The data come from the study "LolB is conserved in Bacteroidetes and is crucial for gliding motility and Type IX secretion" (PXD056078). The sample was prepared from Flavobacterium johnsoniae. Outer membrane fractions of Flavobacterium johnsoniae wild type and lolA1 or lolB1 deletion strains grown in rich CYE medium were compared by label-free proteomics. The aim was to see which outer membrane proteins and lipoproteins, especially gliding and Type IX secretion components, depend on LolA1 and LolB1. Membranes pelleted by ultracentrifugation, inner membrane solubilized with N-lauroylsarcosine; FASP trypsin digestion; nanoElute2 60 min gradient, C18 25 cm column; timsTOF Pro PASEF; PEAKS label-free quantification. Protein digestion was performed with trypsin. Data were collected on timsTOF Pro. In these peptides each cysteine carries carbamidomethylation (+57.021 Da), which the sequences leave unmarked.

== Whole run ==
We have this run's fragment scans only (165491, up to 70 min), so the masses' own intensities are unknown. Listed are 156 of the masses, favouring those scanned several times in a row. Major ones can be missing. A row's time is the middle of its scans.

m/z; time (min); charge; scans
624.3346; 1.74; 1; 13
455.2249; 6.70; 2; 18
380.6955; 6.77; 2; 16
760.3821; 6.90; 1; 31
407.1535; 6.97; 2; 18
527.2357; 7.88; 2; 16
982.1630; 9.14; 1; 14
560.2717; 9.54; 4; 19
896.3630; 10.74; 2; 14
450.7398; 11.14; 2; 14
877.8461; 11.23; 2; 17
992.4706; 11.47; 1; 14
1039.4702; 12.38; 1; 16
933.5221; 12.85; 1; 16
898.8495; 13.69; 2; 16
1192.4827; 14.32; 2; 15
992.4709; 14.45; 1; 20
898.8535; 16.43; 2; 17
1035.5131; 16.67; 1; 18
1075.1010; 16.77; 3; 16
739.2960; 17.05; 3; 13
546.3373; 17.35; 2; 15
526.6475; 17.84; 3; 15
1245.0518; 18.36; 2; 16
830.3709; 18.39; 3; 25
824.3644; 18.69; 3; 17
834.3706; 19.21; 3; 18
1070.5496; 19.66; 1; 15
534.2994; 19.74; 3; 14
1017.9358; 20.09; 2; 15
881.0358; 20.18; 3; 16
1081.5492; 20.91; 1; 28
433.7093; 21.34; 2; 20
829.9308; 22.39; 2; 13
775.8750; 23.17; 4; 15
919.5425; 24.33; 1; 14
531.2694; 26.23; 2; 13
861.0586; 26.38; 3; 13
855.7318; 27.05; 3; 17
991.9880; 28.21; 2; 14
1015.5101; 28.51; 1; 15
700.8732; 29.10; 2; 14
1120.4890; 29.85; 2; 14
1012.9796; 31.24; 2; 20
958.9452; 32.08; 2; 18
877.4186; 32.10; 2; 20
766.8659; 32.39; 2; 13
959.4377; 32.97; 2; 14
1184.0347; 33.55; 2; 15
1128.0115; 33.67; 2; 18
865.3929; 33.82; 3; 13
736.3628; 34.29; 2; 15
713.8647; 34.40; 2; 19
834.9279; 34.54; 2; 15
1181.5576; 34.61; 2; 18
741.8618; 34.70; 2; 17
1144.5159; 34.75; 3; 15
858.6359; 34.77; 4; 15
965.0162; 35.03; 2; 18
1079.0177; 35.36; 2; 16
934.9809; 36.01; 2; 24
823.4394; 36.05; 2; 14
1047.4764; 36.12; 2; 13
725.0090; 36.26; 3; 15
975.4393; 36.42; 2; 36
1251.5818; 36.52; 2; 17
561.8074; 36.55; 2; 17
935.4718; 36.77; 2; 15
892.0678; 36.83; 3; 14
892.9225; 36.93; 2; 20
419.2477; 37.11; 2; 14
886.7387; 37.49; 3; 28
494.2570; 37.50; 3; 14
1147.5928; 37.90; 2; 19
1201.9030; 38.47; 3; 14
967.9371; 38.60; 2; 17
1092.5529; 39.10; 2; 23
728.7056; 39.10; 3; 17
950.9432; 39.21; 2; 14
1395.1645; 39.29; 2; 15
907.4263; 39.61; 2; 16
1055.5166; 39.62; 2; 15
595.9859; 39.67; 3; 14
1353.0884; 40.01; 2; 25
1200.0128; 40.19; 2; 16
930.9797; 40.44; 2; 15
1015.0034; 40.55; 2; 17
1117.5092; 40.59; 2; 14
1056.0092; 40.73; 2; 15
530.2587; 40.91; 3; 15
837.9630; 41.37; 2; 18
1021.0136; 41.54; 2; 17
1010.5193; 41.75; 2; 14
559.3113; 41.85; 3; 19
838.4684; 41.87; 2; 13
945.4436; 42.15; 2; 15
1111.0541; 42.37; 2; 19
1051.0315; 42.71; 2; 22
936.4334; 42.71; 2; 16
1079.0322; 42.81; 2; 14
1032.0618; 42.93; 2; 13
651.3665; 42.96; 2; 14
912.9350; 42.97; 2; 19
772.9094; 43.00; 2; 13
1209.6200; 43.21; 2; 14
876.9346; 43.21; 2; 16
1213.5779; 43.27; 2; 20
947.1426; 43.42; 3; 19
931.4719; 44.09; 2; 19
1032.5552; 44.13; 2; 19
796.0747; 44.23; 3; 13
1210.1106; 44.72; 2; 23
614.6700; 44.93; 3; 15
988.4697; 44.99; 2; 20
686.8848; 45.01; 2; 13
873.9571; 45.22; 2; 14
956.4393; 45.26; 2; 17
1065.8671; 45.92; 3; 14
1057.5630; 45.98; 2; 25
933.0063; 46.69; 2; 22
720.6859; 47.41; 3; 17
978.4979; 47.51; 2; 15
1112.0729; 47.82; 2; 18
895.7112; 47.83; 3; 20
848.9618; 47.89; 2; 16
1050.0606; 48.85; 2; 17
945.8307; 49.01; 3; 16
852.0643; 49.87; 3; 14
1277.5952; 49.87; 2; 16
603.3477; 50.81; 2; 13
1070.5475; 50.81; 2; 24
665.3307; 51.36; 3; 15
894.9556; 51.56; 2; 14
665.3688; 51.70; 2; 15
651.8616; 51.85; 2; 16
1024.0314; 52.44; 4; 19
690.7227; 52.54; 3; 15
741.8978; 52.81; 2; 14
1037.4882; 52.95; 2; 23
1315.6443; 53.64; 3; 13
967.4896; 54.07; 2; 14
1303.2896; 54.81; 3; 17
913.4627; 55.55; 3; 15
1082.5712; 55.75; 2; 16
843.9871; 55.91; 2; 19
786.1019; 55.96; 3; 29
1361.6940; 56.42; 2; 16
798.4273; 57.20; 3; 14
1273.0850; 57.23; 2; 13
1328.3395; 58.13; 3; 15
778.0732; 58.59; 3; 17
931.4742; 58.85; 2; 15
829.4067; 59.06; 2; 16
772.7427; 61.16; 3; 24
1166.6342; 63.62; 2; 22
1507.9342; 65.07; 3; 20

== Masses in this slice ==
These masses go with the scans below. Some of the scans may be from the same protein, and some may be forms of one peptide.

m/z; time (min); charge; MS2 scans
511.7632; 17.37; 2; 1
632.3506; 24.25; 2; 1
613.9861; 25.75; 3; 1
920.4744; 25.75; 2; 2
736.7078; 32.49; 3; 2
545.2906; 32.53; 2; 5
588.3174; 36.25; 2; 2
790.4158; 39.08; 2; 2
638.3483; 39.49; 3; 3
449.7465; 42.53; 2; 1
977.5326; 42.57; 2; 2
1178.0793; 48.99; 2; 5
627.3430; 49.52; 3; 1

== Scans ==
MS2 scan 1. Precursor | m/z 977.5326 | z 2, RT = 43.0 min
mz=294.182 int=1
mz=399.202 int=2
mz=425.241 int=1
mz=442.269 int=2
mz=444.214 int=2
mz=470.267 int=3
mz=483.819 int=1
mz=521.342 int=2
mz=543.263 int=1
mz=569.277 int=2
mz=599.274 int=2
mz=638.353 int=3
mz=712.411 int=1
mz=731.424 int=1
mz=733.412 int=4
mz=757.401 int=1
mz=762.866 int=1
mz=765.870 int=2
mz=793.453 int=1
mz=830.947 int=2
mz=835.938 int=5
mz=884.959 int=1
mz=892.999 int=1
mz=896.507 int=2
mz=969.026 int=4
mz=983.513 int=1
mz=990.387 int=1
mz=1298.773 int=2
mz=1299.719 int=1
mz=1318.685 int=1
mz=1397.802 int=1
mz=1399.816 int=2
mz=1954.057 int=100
Marked peaks:
294.182	y2
521.342	y4
733.412	y6
983.513	y8
835.938	y15^2
470.267	b5
757.401	b8
1318.685	b13
830.947	b16^2
638.353	b7-H2O
969.026	parent-NH3^2
1954.057	parent
Proposed peptide: LGIDASVTTLSYPDKVFK [probable, 90%]

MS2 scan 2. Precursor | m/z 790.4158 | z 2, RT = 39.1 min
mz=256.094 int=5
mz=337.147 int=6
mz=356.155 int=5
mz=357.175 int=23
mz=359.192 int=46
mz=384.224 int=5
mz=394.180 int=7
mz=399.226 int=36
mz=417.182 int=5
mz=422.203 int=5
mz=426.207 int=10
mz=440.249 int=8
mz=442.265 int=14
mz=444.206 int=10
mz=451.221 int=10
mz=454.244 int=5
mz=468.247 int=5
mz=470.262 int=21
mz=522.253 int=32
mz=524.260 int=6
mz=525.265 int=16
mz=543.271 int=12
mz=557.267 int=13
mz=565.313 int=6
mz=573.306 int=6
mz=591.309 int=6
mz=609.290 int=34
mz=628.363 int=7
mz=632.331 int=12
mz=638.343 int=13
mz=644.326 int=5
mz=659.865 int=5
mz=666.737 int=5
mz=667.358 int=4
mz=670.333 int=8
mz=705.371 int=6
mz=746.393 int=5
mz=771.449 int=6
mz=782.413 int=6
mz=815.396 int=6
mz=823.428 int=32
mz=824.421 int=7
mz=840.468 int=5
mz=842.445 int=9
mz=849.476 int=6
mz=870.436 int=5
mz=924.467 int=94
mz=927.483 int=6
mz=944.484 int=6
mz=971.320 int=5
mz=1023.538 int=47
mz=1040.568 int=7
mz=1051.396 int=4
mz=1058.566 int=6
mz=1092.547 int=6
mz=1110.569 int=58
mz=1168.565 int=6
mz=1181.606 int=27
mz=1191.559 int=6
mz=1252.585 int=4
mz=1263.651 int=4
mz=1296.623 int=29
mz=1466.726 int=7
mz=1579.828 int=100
Marked peaks:
359.192	y3
522.253	y4
609.290	y5
823.428	y7
924.467	y8
1023.538	y9
1110.569	y10
1181.606	y11
591.309	y11^2
1296.623	y12
705.371	y13^2
1466.726	y14
399.226	b4
470.262	b5
1058.566	b11
1092.547	y10-H2O
638.343	b7-H2O
1040.568	b11-H2O
442.265	a5
1579.828	parent
357.175	int(GIDA)
Proposed peptide: LGIDASVTTLSYPDK [confident, 99%]

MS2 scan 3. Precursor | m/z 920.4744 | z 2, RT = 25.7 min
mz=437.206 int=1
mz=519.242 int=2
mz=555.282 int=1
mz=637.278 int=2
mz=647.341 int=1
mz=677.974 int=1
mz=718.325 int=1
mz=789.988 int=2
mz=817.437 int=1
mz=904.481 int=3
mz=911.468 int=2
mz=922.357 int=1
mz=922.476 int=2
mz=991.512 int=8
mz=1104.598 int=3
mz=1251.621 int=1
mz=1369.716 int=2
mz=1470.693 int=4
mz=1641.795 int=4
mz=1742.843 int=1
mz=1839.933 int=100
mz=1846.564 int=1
Marked peaks:
519.242	y4
647.341	y5
817.437	y7
904.481	y8
991.512	y9
1104.598	y10
1641.795	y15
555.282	b6-H2O
911.468	parent-H2O^2
Proposed peptide: VVGDTTYISSGLKENEK [probable, 90%]

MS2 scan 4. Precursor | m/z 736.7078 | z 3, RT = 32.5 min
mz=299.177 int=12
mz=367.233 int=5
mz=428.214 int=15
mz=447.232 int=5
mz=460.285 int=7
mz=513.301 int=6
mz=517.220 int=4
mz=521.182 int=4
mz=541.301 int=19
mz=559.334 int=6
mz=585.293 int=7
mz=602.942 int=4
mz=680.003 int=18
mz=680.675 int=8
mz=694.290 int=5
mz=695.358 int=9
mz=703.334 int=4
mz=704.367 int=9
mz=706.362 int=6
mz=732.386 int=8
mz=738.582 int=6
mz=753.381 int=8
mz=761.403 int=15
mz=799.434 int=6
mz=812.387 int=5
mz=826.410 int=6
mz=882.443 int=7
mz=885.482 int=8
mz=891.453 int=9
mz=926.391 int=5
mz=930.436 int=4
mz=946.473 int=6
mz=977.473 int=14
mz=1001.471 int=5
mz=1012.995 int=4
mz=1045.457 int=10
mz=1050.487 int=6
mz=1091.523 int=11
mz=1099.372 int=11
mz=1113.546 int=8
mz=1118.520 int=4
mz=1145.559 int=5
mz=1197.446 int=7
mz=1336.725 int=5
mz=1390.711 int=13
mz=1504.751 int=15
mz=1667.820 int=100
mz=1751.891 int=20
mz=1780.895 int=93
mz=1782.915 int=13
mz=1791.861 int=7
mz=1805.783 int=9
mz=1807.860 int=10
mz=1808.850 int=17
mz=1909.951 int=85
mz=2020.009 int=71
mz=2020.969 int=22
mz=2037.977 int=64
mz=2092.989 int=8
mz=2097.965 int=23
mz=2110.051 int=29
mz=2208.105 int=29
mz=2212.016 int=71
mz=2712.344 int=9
Marked peaks:
460.285	y4
559.334	y5
761.403	y7
977.473	y9
1091.523	y10
695.358	y13^2
1504.751	y14
1667.820	y15
1780.895	y16
1909.951	y17
2037.977	y18
680.003	y18^3
299.177	b3
428.214	b4
541.301	b5
704.367	b6
882.443	y16-NH3^2
946.473	y17-H2O^2
2020.009	y18-H2O
2020.969	y18-NH3
513.301	a5
2208.105	parent
Proposed peptide: VAQELYDGKLNSESDVLEAK [confident, 99%]

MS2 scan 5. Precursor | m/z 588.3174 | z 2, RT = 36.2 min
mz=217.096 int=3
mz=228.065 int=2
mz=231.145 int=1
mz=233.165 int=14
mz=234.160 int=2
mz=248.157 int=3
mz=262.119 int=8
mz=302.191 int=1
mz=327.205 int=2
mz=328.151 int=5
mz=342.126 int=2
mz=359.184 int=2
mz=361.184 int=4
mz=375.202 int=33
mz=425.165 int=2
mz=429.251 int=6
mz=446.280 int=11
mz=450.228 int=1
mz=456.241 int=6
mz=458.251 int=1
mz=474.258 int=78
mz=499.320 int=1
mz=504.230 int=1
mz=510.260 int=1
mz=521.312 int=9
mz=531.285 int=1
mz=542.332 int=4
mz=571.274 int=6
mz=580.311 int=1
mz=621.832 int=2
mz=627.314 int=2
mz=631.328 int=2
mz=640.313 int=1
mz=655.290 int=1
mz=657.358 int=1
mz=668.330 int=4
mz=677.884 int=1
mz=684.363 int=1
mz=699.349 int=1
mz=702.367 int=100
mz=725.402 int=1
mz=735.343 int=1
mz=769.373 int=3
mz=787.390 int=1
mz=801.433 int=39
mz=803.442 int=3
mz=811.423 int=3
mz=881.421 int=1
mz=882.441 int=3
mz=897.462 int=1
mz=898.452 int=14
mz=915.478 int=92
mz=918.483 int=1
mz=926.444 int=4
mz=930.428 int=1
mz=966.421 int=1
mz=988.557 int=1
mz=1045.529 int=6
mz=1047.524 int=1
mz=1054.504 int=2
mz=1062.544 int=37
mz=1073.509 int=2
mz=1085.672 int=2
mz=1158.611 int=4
Marked peaks:
248.157	y2
474.258	y4
702.367	y6
801.433	y7
915.478	y8
1062.544	y9
375.202	b3
456.241	y4-H2O
571.274	y5-H2O
897.462	y8-H2O
898.452	y8-NH3
1045.529	y9-NH3
684.363	b6-H2O
233.165	a2
262.119	int(FN)
327.205	int(NVI)
328.151	int(PET)
361.184	int(FNV)
Proposed peptide: IFNVIDPETK [confident, 99%]

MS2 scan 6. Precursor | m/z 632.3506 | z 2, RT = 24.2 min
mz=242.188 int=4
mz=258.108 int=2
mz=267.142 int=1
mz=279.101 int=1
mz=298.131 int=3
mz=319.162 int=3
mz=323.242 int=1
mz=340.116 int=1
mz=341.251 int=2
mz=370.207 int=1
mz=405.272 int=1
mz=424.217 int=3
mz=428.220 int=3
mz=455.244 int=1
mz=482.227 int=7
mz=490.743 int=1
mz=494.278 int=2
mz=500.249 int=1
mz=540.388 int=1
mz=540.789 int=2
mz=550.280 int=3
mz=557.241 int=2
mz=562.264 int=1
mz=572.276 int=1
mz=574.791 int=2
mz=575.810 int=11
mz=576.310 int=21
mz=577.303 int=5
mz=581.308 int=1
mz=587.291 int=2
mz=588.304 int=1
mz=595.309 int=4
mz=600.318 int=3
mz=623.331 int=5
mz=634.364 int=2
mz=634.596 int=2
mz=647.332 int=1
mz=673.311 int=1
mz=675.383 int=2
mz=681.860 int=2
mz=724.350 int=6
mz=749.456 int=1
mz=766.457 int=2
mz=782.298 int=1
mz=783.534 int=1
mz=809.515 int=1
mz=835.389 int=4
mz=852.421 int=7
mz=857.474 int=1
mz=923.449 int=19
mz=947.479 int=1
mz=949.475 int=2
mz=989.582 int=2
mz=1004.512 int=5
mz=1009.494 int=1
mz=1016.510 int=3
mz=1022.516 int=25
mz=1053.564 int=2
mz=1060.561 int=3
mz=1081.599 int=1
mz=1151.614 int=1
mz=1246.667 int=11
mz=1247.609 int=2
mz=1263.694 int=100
Marked peaks:
319.162	y3
482.227	y4
595.309	y5
724.350	y6
852.421	y7
923.449	y8
1022.516	y9
575.810	y10^2
242.188	b2
341.251	b3
1060.561	b9
577.303	y5-H2O
835.389	y7-NH3
1004.512	y9-H2O
323.242	b3-H2O
1263.694	parent
Proposed peptide: LKVAQELYDGK [confident, 99%]

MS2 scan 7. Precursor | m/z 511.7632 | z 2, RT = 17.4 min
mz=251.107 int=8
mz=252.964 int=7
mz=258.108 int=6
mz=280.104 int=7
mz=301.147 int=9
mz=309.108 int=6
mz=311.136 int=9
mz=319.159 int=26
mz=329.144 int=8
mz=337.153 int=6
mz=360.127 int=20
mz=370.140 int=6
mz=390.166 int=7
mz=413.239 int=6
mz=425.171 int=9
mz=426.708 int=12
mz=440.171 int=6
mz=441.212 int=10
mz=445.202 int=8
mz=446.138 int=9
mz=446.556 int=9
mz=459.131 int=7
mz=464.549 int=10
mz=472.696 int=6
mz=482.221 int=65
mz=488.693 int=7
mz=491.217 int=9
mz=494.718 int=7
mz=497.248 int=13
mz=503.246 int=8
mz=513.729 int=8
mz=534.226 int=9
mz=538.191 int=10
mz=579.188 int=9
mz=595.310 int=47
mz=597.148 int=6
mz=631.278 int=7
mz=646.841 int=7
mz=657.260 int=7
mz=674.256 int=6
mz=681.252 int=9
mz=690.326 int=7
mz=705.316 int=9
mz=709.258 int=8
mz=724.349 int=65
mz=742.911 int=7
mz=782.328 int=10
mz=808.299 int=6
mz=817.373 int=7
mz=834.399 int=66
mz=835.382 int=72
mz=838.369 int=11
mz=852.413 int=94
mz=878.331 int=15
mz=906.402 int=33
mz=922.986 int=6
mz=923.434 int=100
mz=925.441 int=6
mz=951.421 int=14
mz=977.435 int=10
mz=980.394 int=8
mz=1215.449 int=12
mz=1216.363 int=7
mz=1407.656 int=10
Against scan 6, the neutral mass is about 241.17 Da lighter. Shared peaks include that scan's y3, y4, y5, y6, y7 and y8.
Marked peaks:
319.159	y3
482.221	y4
595.310	y5
724.349	y6
852.413	y7
426.708	y7^2
923.434	y8
301.147	y3-H2O
834.399	y7-H2O
835.382	y7-NH3
503.246	parent-NH3^2
258.108	int(QE)
311.136	int(AQE-H2O)
329.144	int(AQE)
Proposed peptide: VAQELYDGK [confident, 99%]

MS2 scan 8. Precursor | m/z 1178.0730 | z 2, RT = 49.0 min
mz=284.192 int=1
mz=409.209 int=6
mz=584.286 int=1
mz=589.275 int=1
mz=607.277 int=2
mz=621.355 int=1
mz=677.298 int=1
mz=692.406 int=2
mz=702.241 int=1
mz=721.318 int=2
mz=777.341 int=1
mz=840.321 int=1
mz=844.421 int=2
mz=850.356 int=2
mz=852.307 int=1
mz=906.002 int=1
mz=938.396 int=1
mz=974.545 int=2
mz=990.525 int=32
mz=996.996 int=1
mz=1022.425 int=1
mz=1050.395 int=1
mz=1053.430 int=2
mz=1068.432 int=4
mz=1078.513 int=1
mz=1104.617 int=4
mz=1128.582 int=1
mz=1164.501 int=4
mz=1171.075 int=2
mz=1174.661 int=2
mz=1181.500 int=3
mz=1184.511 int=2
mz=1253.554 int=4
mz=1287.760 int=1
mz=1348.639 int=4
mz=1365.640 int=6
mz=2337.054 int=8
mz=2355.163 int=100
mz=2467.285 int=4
Marked peaks:
409.209	y3
621.355	y5
692.406	y6
990.525	y9
1174.661	y11
607.277	b5
721.318	b6
850.356	b7
1068.432	b9
1181.500	b10
1365.640	b12
1164.501	b10-NH3
2355.163	parent
Proposed peptide: LSYNENESMIAIPSNAIVFDK [probable, 90%]

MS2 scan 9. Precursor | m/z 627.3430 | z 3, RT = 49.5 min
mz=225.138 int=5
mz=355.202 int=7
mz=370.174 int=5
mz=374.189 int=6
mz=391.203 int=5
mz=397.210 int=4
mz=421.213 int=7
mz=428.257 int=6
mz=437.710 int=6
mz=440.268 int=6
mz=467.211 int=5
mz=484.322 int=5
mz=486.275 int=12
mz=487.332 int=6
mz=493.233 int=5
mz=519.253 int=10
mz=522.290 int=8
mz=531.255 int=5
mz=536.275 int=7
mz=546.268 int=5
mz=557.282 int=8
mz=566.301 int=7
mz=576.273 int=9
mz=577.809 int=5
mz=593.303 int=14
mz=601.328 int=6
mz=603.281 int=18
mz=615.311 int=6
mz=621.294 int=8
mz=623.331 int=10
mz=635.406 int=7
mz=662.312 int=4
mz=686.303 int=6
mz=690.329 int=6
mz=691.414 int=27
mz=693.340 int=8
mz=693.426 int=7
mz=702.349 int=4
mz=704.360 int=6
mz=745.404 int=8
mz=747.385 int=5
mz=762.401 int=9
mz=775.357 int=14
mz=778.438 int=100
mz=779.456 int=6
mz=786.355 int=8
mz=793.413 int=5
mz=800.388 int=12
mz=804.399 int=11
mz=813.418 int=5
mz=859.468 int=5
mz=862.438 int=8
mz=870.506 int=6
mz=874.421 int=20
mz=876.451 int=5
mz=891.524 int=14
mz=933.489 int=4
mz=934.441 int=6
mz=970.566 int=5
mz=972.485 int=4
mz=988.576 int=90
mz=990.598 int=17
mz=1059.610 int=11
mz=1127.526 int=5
Marked peaks:
487.332	y4
691.414	y6
778.438	y7
891.524	y8
988.576	y9
1059.610	y10
621.294	b6
970.566	y9-H2O
486.275	y9-NH3^2
603.281	b6-H2O
702.349	b7-H2O
874.421	b9-H2O
601.328	int(PISGFV)
Proposed peptide: AGSIYEVTAPISGFVIQK [probable, 90%]

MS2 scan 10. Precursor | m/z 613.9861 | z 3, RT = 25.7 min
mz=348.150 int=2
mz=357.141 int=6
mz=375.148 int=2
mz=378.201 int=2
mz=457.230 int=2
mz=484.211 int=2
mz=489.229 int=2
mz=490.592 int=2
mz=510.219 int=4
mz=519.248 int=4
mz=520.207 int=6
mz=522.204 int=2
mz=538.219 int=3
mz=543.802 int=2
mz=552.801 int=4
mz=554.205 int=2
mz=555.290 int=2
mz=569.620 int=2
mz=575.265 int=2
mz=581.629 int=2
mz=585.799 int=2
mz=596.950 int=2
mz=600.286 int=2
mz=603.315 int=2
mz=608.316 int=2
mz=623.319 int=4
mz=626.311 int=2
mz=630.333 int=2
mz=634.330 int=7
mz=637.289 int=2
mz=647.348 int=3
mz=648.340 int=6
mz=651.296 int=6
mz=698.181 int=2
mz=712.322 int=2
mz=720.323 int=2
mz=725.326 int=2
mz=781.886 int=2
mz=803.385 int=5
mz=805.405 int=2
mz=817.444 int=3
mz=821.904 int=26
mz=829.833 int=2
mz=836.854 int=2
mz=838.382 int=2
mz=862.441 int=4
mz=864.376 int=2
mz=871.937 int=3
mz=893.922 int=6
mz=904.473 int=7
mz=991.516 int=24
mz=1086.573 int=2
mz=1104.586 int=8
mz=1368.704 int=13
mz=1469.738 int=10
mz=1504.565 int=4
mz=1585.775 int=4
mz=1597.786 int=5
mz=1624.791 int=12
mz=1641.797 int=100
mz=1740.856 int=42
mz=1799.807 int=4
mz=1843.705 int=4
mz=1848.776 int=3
Same neutral mass as scan 3, in a different charge state and at about the same time. The peaks in common include scan 3's y4, y5, y7, y8, y9, y10 and y15.
Marked peaks:
519.248	y4
647.348	y5
817.444	y7
904.473	y8
991.516	y9
1104.586	y10
552.801	y10^2
634.330	y11^2
1368.704	y12
1469.738	y13
1641.797	y15
1740.856	y16
1086.573	y10-H2O
543.802	y10-H2O^2
1624.791	y15-NH3
608.316	parent-NH3^3
378.201	int(TYI)
Proposed peptide: VVGDTTYISSGLKENEK [confident, 99%]

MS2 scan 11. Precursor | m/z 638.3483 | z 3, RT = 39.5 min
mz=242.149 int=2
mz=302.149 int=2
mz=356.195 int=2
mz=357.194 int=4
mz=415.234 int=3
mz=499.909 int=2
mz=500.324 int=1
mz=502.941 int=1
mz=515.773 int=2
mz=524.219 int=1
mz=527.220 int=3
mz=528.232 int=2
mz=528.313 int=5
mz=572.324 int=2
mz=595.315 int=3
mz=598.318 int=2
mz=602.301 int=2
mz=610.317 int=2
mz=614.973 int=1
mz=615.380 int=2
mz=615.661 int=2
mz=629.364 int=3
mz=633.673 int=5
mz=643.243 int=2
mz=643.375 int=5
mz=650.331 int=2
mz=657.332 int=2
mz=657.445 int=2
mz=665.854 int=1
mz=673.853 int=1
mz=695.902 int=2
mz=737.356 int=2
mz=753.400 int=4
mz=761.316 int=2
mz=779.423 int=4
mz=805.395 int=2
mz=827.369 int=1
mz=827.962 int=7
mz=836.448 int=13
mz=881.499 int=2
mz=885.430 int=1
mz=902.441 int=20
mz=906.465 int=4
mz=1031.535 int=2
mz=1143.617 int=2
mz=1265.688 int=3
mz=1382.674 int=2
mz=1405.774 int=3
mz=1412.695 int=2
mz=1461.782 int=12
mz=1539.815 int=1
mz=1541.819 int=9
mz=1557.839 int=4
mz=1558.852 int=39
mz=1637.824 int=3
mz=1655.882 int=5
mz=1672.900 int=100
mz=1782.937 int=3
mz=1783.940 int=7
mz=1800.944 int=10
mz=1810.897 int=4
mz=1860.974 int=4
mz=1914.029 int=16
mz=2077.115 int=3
Marked peaks:
805.395	y7
902.441	y8
515.773	y9^2
1143.617	y10
572.324	y10^2
1557.839	y14
779.423	y14^2
836.448	y15^2
242.149	b2
356.195	b3
657.332	b6
1539.815	b14
885.430	y8-NH3
1782.937	y16-NH3
753.400	b7-NH3
Proposed peptide: LQNPGFLLKPDMNANIK [confident, 99%]

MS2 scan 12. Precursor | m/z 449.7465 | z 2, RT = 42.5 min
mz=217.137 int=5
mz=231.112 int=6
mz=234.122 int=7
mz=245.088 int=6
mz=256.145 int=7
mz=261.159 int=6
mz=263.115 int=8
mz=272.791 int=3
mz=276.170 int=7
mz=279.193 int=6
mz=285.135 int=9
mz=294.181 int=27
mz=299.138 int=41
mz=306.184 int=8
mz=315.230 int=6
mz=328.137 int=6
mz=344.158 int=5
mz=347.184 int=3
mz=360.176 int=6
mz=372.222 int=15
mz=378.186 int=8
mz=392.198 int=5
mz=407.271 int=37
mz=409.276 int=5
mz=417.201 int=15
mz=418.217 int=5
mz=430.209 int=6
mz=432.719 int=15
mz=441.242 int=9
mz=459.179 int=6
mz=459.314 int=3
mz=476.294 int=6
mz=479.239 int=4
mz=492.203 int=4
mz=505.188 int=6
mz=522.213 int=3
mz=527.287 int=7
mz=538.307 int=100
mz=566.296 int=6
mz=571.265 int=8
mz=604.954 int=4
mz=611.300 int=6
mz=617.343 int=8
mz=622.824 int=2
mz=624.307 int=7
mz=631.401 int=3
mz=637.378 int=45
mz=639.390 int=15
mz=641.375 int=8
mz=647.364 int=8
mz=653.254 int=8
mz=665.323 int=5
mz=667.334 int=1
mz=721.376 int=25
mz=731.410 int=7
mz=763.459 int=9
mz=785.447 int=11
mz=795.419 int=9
Marked peaks:
294.181	y2
407.271	y3
538.307	y4
637.378	y5
276.170	y2-H2O
245.088	b2-NH3
344.158	b3-NH3
234.122	a2
378.186	int(FVM)
392.198	int(MIF)
Proposed peptide: NFVMIFK [probable, 95%]

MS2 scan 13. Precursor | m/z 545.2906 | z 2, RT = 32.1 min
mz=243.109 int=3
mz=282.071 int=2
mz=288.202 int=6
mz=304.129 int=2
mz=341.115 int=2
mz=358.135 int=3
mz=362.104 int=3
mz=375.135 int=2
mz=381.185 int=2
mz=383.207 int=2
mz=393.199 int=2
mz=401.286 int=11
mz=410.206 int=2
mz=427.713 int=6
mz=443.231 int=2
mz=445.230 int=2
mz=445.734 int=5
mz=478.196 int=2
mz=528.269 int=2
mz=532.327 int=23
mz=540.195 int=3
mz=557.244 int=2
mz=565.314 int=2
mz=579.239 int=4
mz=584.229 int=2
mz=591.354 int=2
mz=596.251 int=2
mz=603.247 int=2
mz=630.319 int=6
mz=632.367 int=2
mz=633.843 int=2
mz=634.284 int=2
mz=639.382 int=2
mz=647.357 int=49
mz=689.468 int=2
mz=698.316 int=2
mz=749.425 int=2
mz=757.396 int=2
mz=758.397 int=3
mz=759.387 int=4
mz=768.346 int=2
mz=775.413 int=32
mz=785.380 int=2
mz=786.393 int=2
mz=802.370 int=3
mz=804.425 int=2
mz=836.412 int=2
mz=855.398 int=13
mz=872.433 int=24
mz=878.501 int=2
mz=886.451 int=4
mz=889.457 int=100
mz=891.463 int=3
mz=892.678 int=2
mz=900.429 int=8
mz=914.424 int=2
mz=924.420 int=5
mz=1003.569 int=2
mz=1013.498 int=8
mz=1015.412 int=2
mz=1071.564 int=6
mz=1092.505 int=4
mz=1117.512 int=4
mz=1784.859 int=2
Marked peaks:
288.202	y2
401.286	y3
532.327	y4
647.357	y5
775.413	y6
889.457	y7
445.230	y7^2
443.231	b4
802.370	b7
630.319	y5-NH3
757.396	y6-H2O
758.397	y6-NH3
872.433	y7-NH3
243.109	int(NQ)
358.135	int(NQD)
375.135	int(QDM)
Proposed peptide: SINQDMLLR [confident, 99%]

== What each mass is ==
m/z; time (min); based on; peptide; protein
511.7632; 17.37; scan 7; VAQELYDGK; Membrane fusion protein, cobalt-zinc-cadmium efflux system (A0A1M5VXF2)
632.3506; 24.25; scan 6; LKVAQELYDGK; Membrane fusion protein, cobalt-zinc-cadmium efflux system (A0A1M5VXF2)
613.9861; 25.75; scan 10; VVGDTTYISSGLKENEK; Membrane fusion protein, cobalt-zinc-cadmium efflux system (A0A1M5VXF2)
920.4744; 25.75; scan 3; VVGDTTYISSGLKENEK; Membrane fusion protein, cobalt-zinc-cadmium efflux system (A0A1M5VXF2)
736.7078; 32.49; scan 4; VAQELYDGKLNSESDVLEAK; Membrane fusion protein, cobalt-zinc-cadmium efflux system (A0A1M5VXF2)
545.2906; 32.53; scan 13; SINQDMLLR; Membrane fusion protein, cobalt-zinc-cadmium efflux system (A0A1M5VXF2)
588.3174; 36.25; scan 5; IFNVIDPETK; Membrane fusion protein, cobalt-zinc-cadmium efflux system (A0A1M5VXF2)
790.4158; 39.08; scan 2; LGIDASVTTLSYPDK; Membrane fusion protein, cobalt-zinc-cadmium efflux system (A0A1M5VXF2)
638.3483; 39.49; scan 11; LQNPGFLLKPDMNANIK; Membrane fusion protein, cobalt-zinc-cadmium efflux system (A0A1M5VXF2)
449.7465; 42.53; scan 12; NFVMIFK; Membrane fusion protein, cobalt-zinc-cadmium efflux system (A0A1M5VXF2)
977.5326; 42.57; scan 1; LGIDASVTTLSYPDKVFK; Membrane fusion protein, cobalt-zinc-cadmium efflux system (A0A1M5VXF2)
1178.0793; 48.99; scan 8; LSYNENESMIAIPSNAIVFDK; Membrane fusion protein, cobalt-zinc-cadmium efflux system (A0A1M5VXF2)
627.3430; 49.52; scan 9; AGSIYEVTAPISGFVIQK; Membrane fusion protein, cobalt-zinc-cadmium efflux system (A0A1M5VXF2)

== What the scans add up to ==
- Scans 1, 2, 3, 4, 5, 6, 7, 8, 9, 10, 11, 12 and 13: 12 peptides of Membrane fusion protein, cobalt-zinc-cadmium efflux system (SAMN05444388_1217, A0A1M5VXF2). These scans cover residues 126-147, 171-197, 229-246, 252-261, 269-306, 309-315 and 330-346 of its 361 residues.